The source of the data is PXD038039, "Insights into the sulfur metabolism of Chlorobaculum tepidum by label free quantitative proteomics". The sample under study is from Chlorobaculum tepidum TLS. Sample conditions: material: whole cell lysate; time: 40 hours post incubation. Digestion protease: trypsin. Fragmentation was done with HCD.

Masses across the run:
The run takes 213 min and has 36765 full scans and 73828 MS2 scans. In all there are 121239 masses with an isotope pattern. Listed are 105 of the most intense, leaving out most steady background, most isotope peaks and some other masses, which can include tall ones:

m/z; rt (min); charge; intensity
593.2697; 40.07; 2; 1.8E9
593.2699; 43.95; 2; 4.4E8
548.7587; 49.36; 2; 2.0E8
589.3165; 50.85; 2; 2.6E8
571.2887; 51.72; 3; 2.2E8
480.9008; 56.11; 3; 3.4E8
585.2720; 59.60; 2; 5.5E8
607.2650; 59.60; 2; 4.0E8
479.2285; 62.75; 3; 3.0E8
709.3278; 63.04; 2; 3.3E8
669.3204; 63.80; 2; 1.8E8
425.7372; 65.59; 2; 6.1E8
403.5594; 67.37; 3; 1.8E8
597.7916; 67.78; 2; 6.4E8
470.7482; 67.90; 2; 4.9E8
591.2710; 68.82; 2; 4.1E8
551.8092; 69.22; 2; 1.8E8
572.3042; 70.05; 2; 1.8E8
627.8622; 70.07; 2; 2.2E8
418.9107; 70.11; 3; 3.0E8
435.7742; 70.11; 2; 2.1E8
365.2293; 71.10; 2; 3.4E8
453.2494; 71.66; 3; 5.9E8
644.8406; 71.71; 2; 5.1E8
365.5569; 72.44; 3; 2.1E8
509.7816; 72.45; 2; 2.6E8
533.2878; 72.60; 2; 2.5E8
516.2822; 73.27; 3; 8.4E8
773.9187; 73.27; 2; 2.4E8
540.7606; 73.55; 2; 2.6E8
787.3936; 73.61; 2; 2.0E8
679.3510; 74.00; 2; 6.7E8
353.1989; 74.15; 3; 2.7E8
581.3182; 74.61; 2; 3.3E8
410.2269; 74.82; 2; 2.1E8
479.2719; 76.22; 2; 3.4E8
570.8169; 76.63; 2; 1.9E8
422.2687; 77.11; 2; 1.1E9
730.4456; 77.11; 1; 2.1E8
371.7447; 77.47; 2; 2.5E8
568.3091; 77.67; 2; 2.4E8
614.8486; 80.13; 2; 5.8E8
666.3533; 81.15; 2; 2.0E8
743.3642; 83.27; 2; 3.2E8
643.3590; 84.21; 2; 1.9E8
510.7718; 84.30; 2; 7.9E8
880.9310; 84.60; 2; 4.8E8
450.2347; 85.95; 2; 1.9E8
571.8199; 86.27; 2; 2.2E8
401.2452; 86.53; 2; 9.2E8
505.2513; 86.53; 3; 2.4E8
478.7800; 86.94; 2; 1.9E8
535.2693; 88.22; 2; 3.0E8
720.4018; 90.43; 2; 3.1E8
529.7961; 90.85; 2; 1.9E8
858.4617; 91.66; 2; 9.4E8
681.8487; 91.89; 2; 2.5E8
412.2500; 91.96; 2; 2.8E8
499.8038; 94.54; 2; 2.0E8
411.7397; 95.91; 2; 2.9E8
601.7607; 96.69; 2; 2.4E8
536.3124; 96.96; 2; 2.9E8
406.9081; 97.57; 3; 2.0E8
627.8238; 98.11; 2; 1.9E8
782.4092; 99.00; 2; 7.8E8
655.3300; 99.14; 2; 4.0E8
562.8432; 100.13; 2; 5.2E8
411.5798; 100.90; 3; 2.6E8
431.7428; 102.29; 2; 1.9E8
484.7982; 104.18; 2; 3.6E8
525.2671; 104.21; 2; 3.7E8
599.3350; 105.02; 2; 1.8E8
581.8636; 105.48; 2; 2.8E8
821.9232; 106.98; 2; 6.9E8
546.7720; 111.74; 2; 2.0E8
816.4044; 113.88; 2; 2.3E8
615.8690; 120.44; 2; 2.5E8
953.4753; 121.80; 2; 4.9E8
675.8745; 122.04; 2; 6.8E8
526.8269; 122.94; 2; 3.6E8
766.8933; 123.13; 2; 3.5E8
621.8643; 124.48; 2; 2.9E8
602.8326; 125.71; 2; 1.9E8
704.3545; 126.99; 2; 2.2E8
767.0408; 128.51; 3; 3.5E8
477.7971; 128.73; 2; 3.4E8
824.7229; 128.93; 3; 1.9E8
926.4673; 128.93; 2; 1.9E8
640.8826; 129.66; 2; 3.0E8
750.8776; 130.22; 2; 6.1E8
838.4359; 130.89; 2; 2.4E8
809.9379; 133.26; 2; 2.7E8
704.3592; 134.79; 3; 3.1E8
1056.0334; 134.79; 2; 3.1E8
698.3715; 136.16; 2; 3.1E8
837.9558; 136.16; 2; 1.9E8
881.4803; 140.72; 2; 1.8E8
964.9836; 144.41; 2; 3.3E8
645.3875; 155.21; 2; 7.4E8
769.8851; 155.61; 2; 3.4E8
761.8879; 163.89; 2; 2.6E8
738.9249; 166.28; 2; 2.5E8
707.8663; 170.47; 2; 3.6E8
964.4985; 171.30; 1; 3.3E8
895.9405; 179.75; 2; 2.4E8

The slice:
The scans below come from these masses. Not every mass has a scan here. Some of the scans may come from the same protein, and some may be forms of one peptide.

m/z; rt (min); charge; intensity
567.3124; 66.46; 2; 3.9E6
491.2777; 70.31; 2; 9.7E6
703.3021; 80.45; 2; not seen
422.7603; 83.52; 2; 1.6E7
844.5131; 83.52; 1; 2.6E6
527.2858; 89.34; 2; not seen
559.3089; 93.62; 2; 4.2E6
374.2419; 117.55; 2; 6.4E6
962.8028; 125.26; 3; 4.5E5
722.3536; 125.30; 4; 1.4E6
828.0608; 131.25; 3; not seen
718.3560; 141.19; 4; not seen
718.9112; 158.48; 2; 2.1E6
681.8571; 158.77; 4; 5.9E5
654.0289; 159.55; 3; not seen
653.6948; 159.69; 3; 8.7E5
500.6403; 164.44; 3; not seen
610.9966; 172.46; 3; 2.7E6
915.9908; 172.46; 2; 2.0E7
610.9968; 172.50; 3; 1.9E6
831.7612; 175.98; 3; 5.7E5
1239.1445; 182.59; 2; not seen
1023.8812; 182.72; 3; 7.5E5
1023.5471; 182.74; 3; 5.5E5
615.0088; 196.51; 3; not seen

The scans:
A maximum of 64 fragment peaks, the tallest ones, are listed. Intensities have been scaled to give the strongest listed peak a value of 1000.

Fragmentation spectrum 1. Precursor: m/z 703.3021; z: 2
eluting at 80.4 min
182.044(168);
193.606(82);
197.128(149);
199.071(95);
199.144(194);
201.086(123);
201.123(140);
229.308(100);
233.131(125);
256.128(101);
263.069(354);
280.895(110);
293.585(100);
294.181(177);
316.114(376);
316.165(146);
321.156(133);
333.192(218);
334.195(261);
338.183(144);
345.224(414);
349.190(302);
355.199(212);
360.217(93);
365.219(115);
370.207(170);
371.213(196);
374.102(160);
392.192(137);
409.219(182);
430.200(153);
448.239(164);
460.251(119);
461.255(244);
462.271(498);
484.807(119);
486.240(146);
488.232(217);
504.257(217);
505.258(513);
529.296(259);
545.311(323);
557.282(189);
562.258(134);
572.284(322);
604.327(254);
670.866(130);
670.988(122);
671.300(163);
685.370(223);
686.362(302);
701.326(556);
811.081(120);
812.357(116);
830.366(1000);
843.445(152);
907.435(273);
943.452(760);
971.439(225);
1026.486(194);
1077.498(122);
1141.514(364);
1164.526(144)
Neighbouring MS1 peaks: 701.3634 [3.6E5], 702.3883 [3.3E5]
Interpreted peaks: y6 = 830.37, y7 = 943.45, y5 = 701.33, b3 = 316.11, y9-CH4SO = 1141.51, y4 = 572.28, y8-CH4SO = 1026.49, y3 = 409.22, precursor-CH4SO++ = 671.30, y2 = 338.18, y3-NH3 = 392.19, y2-NH3 = 321.16, b2 = 201.09, y6-H2O = 812.36
Candidate: AEDM(ox)LEEYAYR (near certain)
Protein: Shikimate dehydrogenase (NADP(+)) (aroE, Q8KBH8)

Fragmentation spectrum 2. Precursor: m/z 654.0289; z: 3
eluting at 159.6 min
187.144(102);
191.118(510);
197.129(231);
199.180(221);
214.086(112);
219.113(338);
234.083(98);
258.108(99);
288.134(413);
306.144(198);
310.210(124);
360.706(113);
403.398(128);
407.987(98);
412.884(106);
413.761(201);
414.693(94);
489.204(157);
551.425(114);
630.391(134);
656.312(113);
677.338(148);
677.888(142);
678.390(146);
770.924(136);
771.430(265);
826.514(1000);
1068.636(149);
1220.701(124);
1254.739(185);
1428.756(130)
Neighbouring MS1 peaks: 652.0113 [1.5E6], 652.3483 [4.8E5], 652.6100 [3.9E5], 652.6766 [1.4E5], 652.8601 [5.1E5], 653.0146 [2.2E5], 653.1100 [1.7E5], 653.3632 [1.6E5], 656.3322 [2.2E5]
Interpreted peaks: y7 = 826.51, a2 = 191.12, b3-H2O = 288.13, b2 = 219.11, y13++ isotope = 771.43, PV internal = 197.13, y7++ = 413.76, b3 = 306.14, y9 = 1068.64, y12++ isotope = 678.39, y12++ = 677.89, y13++ = 770.92, y5 = 630.39, LPV internal = 310.21, QE internal = 258.11
Candidate: AFSIWTGQELPVDLVRK at M+1 (very likely)
Protein: Shikimate dehydrogenase (NADP(+)) (aroE, Q8KBH8)

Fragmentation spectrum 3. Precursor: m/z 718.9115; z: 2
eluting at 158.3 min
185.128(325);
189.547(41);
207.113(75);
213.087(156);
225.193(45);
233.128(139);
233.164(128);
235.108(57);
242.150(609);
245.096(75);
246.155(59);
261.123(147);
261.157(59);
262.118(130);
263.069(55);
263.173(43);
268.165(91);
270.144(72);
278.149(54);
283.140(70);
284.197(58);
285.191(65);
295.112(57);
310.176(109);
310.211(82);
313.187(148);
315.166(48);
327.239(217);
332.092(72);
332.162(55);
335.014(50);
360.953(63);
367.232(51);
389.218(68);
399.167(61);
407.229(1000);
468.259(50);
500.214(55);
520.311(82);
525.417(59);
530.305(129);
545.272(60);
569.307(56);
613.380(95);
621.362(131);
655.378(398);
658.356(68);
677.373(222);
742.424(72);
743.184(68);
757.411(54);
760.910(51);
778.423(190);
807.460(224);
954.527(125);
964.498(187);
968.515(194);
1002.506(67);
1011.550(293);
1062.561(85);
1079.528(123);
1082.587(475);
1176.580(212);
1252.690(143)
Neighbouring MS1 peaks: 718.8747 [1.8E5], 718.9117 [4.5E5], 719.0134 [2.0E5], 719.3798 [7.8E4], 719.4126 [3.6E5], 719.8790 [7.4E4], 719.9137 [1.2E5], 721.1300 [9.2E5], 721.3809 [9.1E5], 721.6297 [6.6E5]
Interpreted peaks: y3 = 407.23, b3 = 242.15, y10 = 1082.59, b2 = 185.13, y9 = 1011.55, y7 = 807.46, PY internal = 261.12, y12 = 1252.69, PY-CO internal = 233.13, y5 = 621.36, y8 = 954.53, y2 = 310.18, y4 = 520.31, FS-CO internal = 207.11, y3-H2O = 389.22, LGI internal = 284.20, FS internal = 235.11
Candidate: ALGIAGFSVTIPYK (near certain)
Protein: Shikimate dehydrogenase (NADP(+)) (aroE, Q8KBH8)

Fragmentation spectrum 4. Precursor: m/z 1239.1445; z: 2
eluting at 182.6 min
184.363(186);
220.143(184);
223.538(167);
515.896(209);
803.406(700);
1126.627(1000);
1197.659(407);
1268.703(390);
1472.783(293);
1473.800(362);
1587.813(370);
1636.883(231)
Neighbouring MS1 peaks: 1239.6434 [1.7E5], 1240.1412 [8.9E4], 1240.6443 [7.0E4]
Interpreted peaks: y10 = 1126.63, y7 = 803.41, y11 = 1197.66, y12 = 1268.70, y15 = 1587.81, y14 = 1472.78
Candidate: LLGYNTDIDGFAAPLLPMAESIR (very likely)
Protein: Shikimate dehydrogenase (NADP(+)) (aroE, Q8KBH8)

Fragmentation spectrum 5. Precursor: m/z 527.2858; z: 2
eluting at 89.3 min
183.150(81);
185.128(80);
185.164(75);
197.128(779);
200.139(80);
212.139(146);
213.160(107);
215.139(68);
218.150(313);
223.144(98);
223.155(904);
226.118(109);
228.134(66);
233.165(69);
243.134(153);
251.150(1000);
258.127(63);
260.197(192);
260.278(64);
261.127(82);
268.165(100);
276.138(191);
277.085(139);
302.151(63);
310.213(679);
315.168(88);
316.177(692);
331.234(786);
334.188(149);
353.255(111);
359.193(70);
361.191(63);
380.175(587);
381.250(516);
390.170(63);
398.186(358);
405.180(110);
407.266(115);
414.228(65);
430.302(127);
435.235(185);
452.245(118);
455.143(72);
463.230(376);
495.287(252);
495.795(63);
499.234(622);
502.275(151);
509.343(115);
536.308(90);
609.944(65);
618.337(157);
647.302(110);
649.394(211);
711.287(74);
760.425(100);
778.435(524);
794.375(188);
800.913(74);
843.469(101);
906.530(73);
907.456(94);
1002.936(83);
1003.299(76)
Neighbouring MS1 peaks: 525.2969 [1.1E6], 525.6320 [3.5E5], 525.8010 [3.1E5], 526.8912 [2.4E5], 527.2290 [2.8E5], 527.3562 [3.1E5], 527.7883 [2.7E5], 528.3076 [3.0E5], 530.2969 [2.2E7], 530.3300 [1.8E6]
Interpreted peaks: y6 = 778.44, precursor-CH4SO++ = 495.29, y5 = 649.39, y2 = 260.20, b2 = 276.14, b6 = 794.38, b2-CH4SO = 212.14, y3 = 407.27, b3 = 405.18, b5 = 647.30, y6-H2O = 760.43, b7 = 907.46, y4 = 536.31, y7 = 906.53, b2-H2O = 258.13
Candidate: M(ox)KELEFLK (near certain)
Protein: Methylenetetrahydrofolate reductase (metF, Q8KCP5)

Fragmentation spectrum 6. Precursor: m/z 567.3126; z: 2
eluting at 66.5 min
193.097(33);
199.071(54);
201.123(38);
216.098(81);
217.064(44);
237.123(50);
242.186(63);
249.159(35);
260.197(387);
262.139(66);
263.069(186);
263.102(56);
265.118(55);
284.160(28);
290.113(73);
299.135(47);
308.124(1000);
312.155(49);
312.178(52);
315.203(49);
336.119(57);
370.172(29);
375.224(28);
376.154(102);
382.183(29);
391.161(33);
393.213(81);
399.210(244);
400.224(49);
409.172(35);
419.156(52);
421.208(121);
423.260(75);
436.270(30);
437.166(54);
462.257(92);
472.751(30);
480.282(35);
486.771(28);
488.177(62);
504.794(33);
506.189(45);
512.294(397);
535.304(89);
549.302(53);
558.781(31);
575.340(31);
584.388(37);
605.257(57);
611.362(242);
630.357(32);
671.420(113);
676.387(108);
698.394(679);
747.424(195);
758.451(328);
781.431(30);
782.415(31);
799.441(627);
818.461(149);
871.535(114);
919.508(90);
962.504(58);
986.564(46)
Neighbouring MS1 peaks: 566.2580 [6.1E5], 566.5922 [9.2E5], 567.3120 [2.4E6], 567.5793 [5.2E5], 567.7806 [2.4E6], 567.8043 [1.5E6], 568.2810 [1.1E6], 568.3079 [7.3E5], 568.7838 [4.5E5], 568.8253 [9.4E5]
Interpreted peaks: none
Candidate: none found
A peptide near this m/z would explain some peaks: SGATAATISIDK (2+, m/z 567.80): b3 = 216.10, y2 = 262.14, y3 = 375.22, y4 = 462.26, y5 = 575.34, y6 = 676.39, y7 = 747.42, y8 = 818.46, y9 = 919.51

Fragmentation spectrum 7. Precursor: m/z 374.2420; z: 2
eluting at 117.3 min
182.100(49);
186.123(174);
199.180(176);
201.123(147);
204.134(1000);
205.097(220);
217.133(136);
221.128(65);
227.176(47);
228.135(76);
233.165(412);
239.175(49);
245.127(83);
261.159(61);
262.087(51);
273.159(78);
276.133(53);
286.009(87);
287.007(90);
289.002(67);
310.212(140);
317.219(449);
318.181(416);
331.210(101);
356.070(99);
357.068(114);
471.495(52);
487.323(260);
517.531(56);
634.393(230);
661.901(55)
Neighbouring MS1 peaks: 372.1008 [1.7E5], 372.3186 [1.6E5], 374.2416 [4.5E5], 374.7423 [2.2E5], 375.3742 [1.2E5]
Interpreted peaks: y2 = 204.13, y3 = 317.22, b3 = 318.18, a2 = 233.17, y5 = 487.32, y6 = 634.39, FG internal = 205.10, LI-CO internal = 199.18, y2-H2O = 186.12, b2 = 261.16, LI internal = 227.18
Candidate: IFGLIGK (near certain)
Protein: Shikimate dehydrogenase (NADP(+)) (aroE, Q8KBH8)

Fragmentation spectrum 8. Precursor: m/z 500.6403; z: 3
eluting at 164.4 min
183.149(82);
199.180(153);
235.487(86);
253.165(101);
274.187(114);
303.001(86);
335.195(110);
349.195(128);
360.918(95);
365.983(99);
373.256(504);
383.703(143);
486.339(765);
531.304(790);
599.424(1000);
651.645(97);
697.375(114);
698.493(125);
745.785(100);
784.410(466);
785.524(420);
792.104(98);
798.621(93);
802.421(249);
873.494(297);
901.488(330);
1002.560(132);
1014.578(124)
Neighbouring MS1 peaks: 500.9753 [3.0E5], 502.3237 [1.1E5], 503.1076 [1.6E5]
Interpreted peaks: y5 = 599.42, b4 = 531.30, y4 = 486.34, y3 = 373.26, b7-H2O = 784.41, y7 = 785.52, b8 = 901.49, a8 = 873.49, b7 = 802.42, b6-H2O++ = 349.20, y6 = 698.49, b9 = 1014.58, b6-H2O = 697.38, y2 = 274.19, b2-NH3 = 253.17
Candidate: LRFNPSSVLLVVR (near certain)
Protein: Shikimate dehydrogenase (NADP(+)) (aroE, Q8KBH8)

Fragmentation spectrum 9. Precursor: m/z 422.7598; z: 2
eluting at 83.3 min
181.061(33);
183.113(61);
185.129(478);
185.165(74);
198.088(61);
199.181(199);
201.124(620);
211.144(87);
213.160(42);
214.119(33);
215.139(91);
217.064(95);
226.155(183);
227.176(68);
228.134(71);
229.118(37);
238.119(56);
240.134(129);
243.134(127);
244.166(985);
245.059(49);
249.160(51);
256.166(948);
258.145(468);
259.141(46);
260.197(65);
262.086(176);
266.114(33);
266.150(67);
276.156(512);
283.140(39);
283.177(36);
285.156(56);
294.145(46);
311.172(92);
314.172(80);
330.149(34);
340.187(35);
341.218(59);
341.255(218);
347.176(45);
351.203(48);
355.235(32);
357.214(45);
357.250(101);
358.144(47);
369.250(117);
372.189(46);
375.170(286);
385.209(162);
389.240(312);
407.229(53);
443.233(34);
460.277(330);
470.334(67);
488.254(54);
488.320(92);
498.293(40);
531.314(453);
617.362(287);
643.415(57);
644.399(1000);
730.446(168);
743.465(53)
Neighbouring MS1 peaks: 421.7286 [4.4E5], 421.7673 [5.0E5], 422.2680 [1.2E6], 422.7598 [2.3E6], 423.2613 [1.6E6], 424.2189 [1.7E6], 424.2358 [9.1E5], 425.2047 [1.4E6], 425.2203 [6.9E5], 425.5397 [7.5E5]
Interpreted peaks: y6 = 644.40, LAA internal = 256.17, b2 = 201.12, y2 = 276.16, y2-H2O = 258.15, y5 = 531.31, y4 = 460.28, y3 = 389.24, AAIE internal = 385.21, LAAI internal = 369.25, AIE internal = 314.17, b2-H2O = 183.11, y7 = 743.47, VLAA internal = 355.24
Candidate: TVLAAIEK (near certain)
Protein: Shikimate dehydrogenase (NADP(+)) (aroE, Q8KBH8)

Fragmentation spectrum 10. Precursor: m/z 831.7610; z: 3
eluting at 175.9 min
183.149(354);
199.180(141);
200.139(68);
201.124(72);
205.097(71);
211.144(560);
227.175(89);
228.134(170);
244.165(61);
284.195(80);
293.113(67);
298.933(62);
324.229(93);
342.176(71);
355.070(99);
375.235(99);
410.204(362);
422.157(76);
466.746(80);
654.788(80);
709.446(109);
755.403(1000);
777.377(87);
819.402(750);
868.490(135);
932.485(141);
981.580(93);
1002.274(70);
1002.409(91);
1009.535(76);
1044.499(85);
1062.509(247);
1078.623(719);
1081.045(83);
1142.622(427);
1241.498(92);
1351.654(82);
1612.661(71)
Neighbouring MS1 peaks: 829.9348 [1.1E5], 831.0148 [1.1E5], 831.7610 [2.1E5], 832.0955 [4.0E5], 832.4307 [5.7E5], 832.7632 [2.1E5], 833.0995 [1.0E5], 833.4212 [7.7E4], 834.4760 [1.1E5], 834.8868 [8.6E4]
Interpreted peaks: y7-CH4SO = 755.40, y7 = 819.40, y10-CH4SO = 1078.62, y10 = 1142.62, y7++ = 410.20, b10 = 1062.51, a2 = 199.18, y8 = 932.49, y8-CH4SO = 868.49, y3 = 375.24, PLL internal = 324.23, b2 = 227.18, b7 = 777.38, b10-H2O = 1044.50, b13 = 1351.65, b3 = 284.20, y8++ = 466.75
Candidate: LLGYNTDIDGFAAPLLPM(ox)AESIR (very likely)
Protein: Shikimate dehydrogenase (NADP(+)) (aroE, Q8KBH8)

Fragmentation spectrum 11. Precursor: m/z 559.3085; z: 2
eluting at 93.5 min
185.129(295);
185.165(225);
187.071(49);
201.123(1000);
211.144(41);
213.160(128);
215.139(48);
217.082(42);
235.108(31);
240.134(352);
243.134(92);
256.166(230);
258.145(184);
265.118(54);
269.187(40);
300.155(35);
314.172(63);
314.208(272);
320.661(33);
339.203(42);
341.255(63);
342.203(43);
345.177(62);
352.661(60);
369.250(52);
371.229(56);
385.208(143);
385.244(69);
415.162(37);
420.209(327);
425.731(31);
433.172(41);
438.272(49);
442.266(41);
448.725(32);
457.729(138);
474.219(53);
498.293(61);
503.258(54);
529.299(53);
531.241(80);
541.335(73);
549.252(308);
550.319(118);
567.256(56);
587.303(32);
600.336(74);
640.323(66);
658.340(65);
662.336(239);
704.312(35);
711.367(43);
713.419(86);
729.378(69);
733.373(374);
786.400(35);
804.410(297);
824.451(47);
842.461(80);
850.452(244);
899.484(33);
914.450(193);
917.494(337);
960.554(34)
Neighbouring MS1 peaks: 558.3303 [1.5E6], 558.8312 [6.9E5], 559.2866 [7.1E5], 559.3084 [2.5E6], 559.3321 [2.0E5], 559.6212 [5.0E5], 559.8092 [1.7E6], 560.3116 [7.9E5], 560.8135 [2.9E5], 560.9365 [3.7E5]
Compared with scan 9, the neutral mass is about 273.10 Da heavier. Recurring here: that scan's b2. Moved by the same mass: scan 9's y2 to 549.25 (y5 here), y3 to 662.34 (y6 here), y4 to 733.37 (y7 here), y5 to 804.41 (y8 here), y6 to 917.49 (y9 here).
Interpreted peaks: b2 = 201.12, y7 = 733.37, EK-H2O internal = 240.13, y9 = 917.49, y4 = 420.21, y5 = 549.25, y8 = 804.41, LA internal = 185.13, b3 = 314.21, y6 = 662.34, LAA internal = 256.17, VL-CO internal = 185.17, EK internal = 258.15, AAIE internal = 385.21, VL internal = 213.16, IE internal = 243.13, y5-H2O = 531.24, b4 = 385.24, AIE internal = 314.17, EKS internal = 345.18, IEK internal = 371.23, EKSE internal = 474.22, LAAI internal = 369.25, y2-H2O = 187.07, b5-H2O = 438.27, IE-CO internal = 215.14, SE internal = 217.08, AIEK internal = 442.27, y8-H2O = 786.40, y9-H2O = 899.48
Candidate: TVLAAIEKSEG (near certain)
Protein: Shikimate dehydrogenase (NADP(+)) (aroE, Q8KBH8)

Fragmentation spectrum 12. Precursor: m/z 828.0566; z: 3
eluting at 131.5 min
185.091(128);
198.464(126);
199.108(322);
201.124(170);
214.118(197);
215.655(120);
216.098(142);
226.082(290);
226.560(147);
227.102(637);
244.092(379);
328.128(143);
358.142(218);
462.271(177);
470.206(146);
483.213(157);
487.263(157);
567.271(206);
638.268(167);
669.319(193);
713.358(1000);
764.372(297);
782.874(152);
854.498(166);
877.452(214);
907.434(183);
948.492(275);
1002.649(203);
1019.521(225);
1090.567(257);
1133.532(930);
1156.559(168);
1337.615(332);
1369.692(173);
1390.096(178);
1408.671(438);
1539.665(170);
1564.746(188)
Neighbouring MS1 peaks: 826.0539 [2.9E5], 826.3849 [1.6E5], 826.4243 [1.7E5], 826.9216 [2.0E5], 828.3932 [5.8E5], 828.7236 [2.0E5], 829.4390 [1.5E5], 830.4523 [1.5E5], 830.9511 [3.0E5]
Interpreted peaks: y6 = 713.36, y10 = 1133.53, PE internal = 227.10, y13 = 1408.67, b2 = 244.09, y12 = 1337.62, TP internal = 199.11, b2-H2O = 226.08, PEM internal = 358.14, y10++ = 567.27, y12++ = 669.32, y15 = 1564.75, y8 = 907.43, y4 = 487.26, y15++ = 782.87, b4-H2O = 470.21, a2 = 216.10
Candidate: ENFPEMGIGVAGFPEGHPETPNR (very likely)
Protein: Methylenetetrahydrofolate reductase (metF, Q8KCP5)
Probable second peptide in the scan: M(ox)QQYAQQAIGEQAAALQAQFDR (3+, m/z 828.07): y6 = 764.37, y7 = 877.45, y8 = 948.49, y9 = 1019.52, y10 = 1090.57

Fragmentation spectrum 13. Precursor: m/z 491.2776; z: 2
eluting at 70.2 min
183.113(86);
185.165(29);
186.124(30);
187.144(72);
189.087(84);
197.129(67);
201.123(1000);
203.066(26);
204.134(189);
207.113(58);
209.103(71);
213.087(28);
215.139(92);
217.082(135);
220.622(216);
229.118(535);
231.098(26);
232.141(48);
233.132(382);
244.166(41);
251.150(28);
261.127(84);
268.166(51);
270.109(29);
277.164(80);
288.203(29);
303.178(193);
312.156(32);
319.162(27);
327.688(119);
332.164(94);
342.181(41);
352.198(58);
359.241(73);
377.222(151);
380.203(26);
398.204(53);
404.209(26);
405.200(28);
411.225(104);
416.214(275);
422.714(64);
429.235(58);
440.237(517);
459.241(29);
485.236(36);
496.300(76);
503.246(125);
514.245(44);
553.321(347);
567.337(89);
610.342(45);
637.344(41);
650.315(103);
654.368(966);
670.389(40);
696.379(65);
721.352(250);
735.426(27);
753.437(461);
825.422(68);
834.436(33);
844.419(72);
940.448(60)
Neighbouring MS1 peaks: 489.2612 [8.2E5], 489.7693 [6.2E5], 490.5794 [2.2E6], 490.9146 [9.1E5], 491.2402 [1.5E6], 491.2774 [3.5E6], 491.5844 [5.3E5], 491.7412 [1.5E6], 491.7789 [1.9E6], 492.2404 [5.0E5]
Interpreted peaks: a2 = 201.12, y6 = 654.37, b2 = 229.12, y4 = 440.24, y7 = 753.44, y5 = 553.32, y4++ = 220.62, y3 = 303.18, y7++ = 377.22, y6++ = 327.69, b4-H2O = 411.23, TI internal = 215.14, y5++ = 277.16, TI-CO internal = 187.14, HA internal = 209.10, TI-H2O internal = 197.13, b4 = 429.24, TIH internal = 352.20, y2 = 232.14, y6-NH3 = 637.34, IH internal = 251.15, y7-H2O = 735.43
Candidate: DLVTIHAGR (near certain)
Protein: Shikimate dehydrogenase (NADP(+)) (aroE, Q8KBH8)
Probable second peptide in the scan: M(ox)IAFSPDGK (2+, m/z 491.24): y2 = 204.13, b2 = 261.13, y3 = 319.16, b3 = 332.16, y4 = 416.21, y5 = 503.25, y6 = 650.32, y7 = 721.35, y8 = 834.44

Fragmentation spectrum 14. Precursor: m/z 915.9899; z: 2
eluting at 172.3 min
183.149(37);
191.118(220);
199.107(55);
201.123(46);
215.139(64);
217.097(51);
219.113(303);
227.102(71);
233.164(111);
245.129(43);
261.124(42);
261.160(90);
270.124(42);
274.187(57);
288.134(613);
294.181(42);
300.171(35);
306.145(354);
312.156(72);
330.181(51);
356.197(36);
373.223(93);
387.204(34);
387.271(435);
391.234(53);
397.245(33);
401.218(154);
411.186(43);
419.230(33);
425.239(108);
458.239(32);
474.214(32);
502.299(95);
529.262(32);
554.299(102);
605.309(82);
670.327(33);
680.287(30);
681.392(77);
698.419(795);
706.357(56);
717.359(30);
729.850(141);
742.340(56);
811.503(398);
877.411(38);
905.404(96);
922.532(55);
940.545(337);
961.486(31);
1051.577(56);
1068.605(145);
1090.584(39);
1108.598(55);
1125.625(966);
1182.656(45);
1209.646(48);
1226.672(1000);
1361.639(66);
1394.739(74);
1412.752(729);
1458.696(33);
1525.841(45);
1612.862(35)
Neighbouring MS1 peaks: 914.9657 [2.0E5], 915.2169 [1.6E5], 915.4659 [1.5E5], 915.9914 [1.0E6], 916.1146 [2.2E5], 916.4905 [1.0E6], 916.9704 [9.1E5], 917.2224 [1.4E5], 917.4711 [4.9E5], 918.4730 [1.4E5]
Interpreted peaks: y11 = 1226.67, y10 = 1125.63, y6 = 698.42, y12 = 1412.75, b3-H2O = 288.13, y3 = 387.27, y7 = 811.50, b3 = 306.15, y8 = 940.55, b2 = 219.11, a2 = 191.12, b4-H2O = 401.22, y9 = 1068.61, LPVD internal = 425.24, y4 = 502.30, b5 = 605.31, y6-NH3 = 681.39, y12-H2O = 1394.74, PVD internal = 312.16, y2 = 274.19, b6 = 706.36, y9-NH3 = 1051.58, y10-NH3 = 1108.60, y8-H2O = 922.53, a4 = 391.23, y11-NH3 = 1209.65, SI internal = 201.12, y13 = 1525.84, y14 = 1612.86, IW internal = 300.17, SIW internal = 387.20, b4 = 419.23, IWTG internal = 458.24
Candidate: AFSIWTGQELPVDLVR (near certain)
Protein: Shikimate dehydrogenase (NADP(+)) (aroE, Q8KBH8)
Probable second peptide in the scan: IFLPPTDSPFYPYFK (2+, m/z 916.47): b2 = 261.16, y2 = 294.18, y4 = 554.30, y5 = 717.36, y7 = 961.49, y11 = 1361.64, y12 = 1458.70

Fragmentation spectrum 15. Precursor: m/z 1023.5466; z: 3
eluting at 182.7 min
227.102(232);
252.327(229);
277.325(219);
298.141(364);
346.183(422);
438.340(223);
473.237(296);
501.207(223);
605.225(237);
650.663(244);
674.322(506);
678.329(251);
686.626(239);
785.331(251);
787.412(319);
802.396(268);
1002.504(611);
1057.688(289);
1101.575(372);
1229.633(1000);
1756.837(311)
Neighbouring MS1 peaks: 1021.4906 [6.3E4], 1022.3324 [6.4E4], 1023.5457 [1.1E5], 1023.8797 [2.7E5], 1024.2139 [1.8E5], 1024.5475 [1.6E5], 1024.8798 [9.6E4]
Interpreted peaks: y12 = 1229.63, y9 = 1002.50, y6 = 674.32, y3 = 346.18, y10 = 1101.58, PEA internal = 298.14, y7 = 787.41, PE internal = 227.10
Candidate: KTVVPFLDELSPEALSIGAVNTIVNDNGR (toss-up)
Protein: Shikimate dehydrogenase (NADP(+)) (aroE, Q8KBH8), if the peptide is right

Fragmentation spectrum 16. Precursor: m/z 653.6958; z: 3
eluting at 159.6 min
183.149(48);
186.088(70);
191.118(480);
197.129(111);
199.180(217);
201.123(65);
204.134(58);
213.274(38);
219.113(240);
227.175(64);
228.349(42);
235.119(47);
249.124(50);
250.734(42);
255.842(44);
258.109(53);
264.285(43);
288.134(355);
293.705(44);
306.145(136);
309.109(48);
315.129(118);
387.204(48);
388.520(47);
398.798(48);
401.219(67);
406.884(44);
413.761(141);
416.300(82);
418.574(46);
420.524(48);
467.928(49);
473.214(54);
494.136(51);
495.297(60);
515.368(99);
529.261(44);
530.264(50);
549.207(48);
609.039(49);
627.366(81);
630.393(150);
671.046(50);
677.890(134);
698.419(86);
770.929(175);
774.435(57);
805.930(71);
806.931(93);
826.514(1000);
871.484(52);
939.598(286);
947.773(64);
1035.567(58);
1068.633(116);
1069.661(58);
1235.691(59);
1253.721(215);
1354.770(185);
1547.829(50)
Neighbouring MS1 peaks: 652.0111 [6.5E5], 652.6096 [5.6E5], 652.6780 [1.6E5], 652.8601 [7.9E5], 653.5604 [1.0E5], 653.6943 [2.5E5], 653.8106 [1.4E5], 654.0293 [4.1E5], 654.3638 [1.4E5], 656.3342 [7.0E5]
Relative to scan 14, the neutral mass is about 128.10 Da heavier. Recurring here: that scan's b2 and b3. Moved by the same mass: that scan's y3 to 515.37 (y4 here), y4 to 630.39 (y5 here), y6 to 826.51 (y7 here), y7 to 939.60 (y8 here), y8 to 1068.63 (y9 here).
Interpreted peaks: y7 = 826.51, a2 = 191.12, b3-H2O = 288.13, y8 = 939.60, b2 = 219.11, y11 = 1253.72, y12 = 1354.77, y13++ = 770.93, y5 = 630.39, y7++ = 413.76, b3 = 306.15, y12++ = 677.89, GQE internal = 315.13, y9 = 1068.63, PV internal = 197.13, y4 = 515.37, y11++ = 627.37, GQ internal = 186.09, b4-H2O = 401.22, SI internal = 201.12, WTGQ internal = 473.21, QE internal = 258.11, SIW internal = 387.20
Candidate: AFSIWTGQELPVDLVRK (near certain)
Protein: Shikimate dehydrogenase (NADP(+)) (aroE, Q8KBH8)

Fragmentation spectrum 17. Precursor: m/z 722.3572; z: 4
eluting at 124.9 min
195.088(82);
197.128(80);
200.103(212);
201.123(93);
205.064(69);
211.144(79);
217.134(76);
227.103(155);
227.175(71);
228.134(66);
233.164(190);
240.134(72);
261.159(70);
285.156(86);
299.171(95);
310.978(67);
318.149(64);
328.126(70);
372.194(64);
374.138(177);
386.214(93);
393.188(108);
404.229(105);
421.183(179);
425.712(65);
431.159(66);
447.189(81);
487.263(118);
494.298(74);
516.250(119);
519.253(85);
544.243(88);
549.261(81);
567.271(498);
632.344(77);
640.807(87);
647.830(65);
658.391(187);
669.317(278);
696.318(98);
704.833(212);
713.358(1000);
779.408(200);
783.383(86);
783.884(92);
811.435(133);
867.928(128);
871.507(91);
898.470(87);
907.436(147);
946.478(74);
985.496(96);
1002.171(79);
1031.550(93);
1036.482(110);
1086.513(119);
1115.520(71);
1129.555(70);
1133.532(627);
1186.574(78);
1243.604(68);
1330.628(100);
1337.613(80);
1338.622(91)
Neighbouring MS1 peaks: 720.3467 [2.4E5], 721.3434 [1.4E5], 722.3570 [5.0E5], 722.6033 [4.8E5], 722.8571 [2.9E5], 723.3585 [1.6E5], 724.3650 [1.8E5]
Against scan 12, the neutral mass is about 404.25 Da heavier. Recurring here: scan 12's y4, y6, y8, y10, y10++, y12 and y12++.
Interpreted peaks: y6 = 713.36, y10 = 1133.53, y10++ = 567.27, y12++ = 669.32, y13++ = 704.83, b6 = 779.41, a2 = 233.16, PEGH internal = 421.18, PEM(ox) internal = 374.14, PE internal = 227.10, y8 = 907.44, y17++ = 867.93, y4 = 487.26, y9 = 1036.48, y3 = 386.21, y12 isotope = 1338.62, PEM(ox)GI internal = 544.24, y11++ = 640.81, GVAG internal = 285.16, KENF internal = 519.25, GH internal = 195.09, EM(ox)GI internal = 447.19, y12 = 1337.61, b5 = 632.34, y10-H2O = 1115.52, b2 = 261.16, M(ox)G internal = 205.06, GIG internal = 228.13, PEM(ox)G internal = 431.16, y7++ = 425.71, M(ox)GI internal = 318.15
Candidate: FIKENFPEM(ox)GIGVAGFPEGHPETPNR (very likely)
Protein: Methylenetetrahydrofolate reductase (metF, Q8KCP5)

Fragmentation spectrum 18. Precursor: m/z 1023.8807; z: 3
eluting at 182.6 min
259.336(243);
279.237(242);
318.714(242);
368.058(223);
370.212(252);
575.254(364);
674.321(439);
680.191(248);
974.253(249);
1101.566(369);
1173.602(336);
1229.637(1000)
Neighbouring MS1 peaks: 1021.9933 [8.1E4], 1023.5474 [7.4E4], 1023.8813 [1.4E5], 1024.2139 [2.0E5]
Interpreted peaks: y12 = 1229.64, y6 = 674.32, y10 = 1101.57, y5 = 575.25
Candidate: KTVVPFLDELSPEALSIGAVNTIVNDNGR at M+1 (toss-up)
Protein: Shikimate dehydrogenase (NADP(+)) (aroE, Q8KBH8), if the peptide is right

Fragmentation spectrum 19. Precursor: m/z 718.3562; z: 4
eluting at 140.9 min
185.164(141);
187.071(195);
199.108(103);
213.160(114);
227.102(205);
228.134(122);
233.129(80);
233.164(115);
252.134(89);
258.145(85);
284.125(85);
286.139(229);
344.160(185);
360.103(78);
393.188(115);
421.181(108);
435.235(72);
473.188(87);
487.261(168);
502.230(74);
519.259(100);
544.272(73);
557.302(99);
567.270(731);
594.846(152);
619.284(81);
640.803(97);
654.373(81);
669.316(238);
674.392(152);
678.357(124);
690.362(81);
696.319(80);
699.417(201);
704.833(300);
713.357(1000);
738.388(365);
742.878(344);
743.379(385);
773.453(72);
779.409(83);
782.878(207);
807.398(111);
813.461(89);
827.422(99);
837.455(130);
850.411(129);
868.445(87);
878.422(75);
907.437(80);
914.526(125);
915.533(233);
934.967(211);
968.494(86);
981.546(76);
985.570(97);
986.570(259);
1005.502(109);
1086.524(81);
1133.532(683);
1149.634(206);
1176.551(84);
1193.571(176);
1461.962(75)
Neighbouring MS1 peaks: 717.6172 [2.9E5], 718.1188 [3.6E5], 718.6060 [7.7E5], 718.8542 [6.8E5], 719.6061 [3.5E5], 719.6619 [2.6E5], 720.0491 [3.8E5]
Compared with scan 17, the neutral mass is about 16.00 Da lighter. Shared peaks include scan 17's y4, y6, y8, y10, y10++, y11++, y12++ and y13++.
Interpreted peaks: y6 = 713.36, y10++ = 567.27, y10 = 1133.53, y13++ = 704.83, y12++ = 669.32, y15++ = 782.88, b10 = 1193.57, y4 = 487.26, y7 = 850.41, GIG internal = 228.13, a2 = 233.16, b8 = 1005.50, PEGH internal = 421.18, KENF internal = 519.26, y11++ = 640.80, PEG internal = 284.13, b6 = 779.41, y8 = 907.44
Candidate: FIKENFPEMGIGVAGFPEGHPETPNR (very likely)
Protein: Methylenetetrahydrofolate reductase (metF, Q8KCP5)

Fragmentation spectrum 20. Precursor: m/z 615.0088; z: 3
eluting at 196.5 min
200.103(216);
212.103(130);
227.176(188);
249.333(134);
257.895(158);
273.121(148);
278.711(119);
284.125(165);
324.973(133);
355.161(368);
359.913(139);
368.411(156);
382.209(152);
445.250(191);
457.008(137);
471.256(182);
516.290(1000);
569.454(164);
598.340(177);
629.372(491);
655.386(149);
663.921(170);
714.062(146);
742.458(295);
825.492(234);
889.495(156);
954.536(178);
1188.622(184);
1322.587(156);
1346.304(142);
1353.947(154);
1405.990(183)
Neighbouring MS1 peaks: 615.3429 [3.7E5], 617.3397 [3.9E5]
Interpreted peaks: y5 = 516.29, y6 = 629.37, y7 = 742.46, b10 = 825.49, b3 = 200.10, y4 = 445.25, LI internal = 227.18, y11 = 1188.62, b6 = 471.26, b11 = 954.54, y8 = 889.50, b8 = 655.39
Candidate: AAGATVIAGIEM(ox)LIAQAAR (near certain)
Protein: Shikimate dehydrogenase (NADP(+)) (aroE, Q8KBH8)

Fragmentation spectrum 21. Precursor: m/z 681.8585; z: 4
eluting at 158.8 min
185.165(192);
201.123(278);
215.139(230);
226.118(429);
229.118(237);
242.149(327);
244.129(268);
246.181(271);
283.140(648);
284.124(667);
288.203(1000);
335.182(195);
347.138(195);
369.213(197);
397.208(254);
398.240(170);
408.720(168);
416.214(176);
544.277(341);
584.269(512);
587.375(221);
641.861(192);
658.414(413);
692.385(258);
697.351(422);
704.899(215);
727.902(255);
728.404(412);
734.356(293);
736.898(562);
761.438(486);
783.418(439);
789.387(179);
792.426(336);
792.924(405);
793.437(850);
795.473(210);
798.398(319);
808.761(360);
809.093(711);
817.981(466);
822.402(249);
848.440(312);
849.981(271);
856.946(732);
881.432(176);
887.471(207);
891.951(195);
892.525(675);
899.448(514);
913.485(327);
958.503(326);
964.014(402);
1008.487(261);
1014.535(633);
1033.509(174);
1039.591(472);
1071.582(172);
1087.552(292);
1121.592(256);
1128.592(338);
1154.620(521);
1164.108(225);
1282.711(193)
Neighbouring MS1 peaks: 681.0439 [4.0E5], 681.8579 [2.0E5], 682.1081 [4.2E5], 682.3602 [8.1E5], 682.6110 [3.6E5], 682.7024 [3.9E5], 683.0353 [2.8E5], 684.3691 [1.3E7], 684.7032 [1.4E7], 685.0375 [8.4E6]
Interpreted peaks: y15++ = 856.95, y22+++ isotope = 809.09, y8 = 892.53, b3-NH3 = 284.12, b3-H2O = 283.14, y18++ = 1014.54, y10 = 1154.62, b9 = 899.45, b6 = 584.27, y9 = 1039.59, y14-H2O++ = 783.42, b5-H2O++ = 226.12, b7 = 697.35, y6 = 658.41, y13++ isotope = 728.40, y14++ isotope = 792.92, y17++ = 964.01, y22+++ = 808.76, y20++ = 1128.59, y14++ = 792.43, y16++ = 913.49, b8 = 798.40, y15-NH3++ = 848.44, DI-CO internal = 201.12, y2 = 246.18, DK internal = 244.13, y12++ = 692.39, y13++ = 727.90, PADI internal = 397.21, DI internal = 229.12, IT internal = 215.14, y21++ = 1164.11, y5 = 587.38, y7 = 795.47, y11 = 1282.71, y11++ = 641.86, b22+++ = 789.39, ATKD internal = 416.21, b9-H2O = 881.43, y7++ = 398.24
Candidate: GDKPADITTLEEATKDFPHAIDLVK (near certain)
Protein: Methylenetetrahydrofolate reductase (metF, Q8KCP5)

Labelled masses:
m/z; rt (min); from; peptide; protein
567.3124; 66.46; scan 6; not assigned; -
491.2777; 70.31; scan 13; DLVTIHAGR; aroE
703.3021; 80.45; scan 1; AEDM(ox)LEEYAYR; aroE
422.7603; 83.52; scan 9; TVLAAIEK; aroE
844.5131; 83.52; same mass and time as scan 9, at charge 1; TVLAAIEK; aroE
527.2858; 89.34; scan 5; M(ox)KELEFLK; metF
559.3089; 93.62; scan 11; TVLAAIEKSEG; aroE
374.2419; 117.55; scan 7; IFGLIGK; aroE
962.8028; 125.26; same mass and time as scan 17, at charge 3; FIKENFPEM(ox)GIGVAGFPEGHPETPNR; metF
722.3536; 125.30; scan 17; FIKENFPEM(ox)GIGVAGFPEGHPETPNR; metF
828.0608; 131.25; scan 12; ENFPEMGIGVAGFPEGHPETPNR; metF
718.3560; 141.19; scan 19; FIKENFPEMGIGVAGFPEGHPETPNR; metF
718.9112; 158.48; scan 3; ALGIAGFSVTIPYK; aroE
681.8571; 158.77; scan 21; GDKPADITTLEEATKDFPHAIDLVK; metF
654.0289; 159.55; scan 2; AFSIWTGQELPVDLVRK at M+1; aroE
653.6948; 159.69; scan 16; AFSIWTGQELPVDLVRK; aroE
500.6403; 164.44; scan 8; LRFNPSSVLLVVR; aroE
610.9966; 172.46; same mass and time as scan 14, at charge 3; AFSIWTGQELPVDLVR; aroE
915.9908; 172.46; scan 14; AFSIWTGQELPVDLVR; aroE
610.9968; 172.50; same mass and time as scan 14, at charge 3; AFSIWTGQELPVDLVR; aroE
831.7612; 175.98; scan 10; LLGYNTDIDGFAAPLLPM(ox)AESIR; aroE
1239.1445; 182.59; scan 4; LLGYNTDIDGFAAPLLPMAESIR; aroE
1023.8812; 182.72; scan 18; KTVVPFLDELSPEALSIGAVNTIVNDNGR at M+1 (uncertain); aroE, if the peptide is right
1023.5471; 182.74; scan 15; KTVVPFLDELSPEALSIGAVNTIVNDNGR (uncertain); aroE, if the peptide is right
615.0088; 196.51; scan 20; AAGATVIAGIEM(ox)LIAQAAR; aroE

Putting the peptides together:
- Scans 1, 2, 3, 4, 7, 8, 9, 10, 11, 13, 14, 16 and 20: 11 peptides of Shikimate dehydrogenase (NADP(+)) (aroE, Q8KBH8). These scans cover residues 9-15, 59-72, 102-124, 146-158, 163-182 and 249-295 of its 295 residues. Scans 15 and 18 may belong here too.
- Scans 5, 12, 17, 19 and 21: 4 peptides of Methylenetetrahydrofolate reductase (metF, Q8KCP5). These scans cover residues 109-167 of its 290 residues.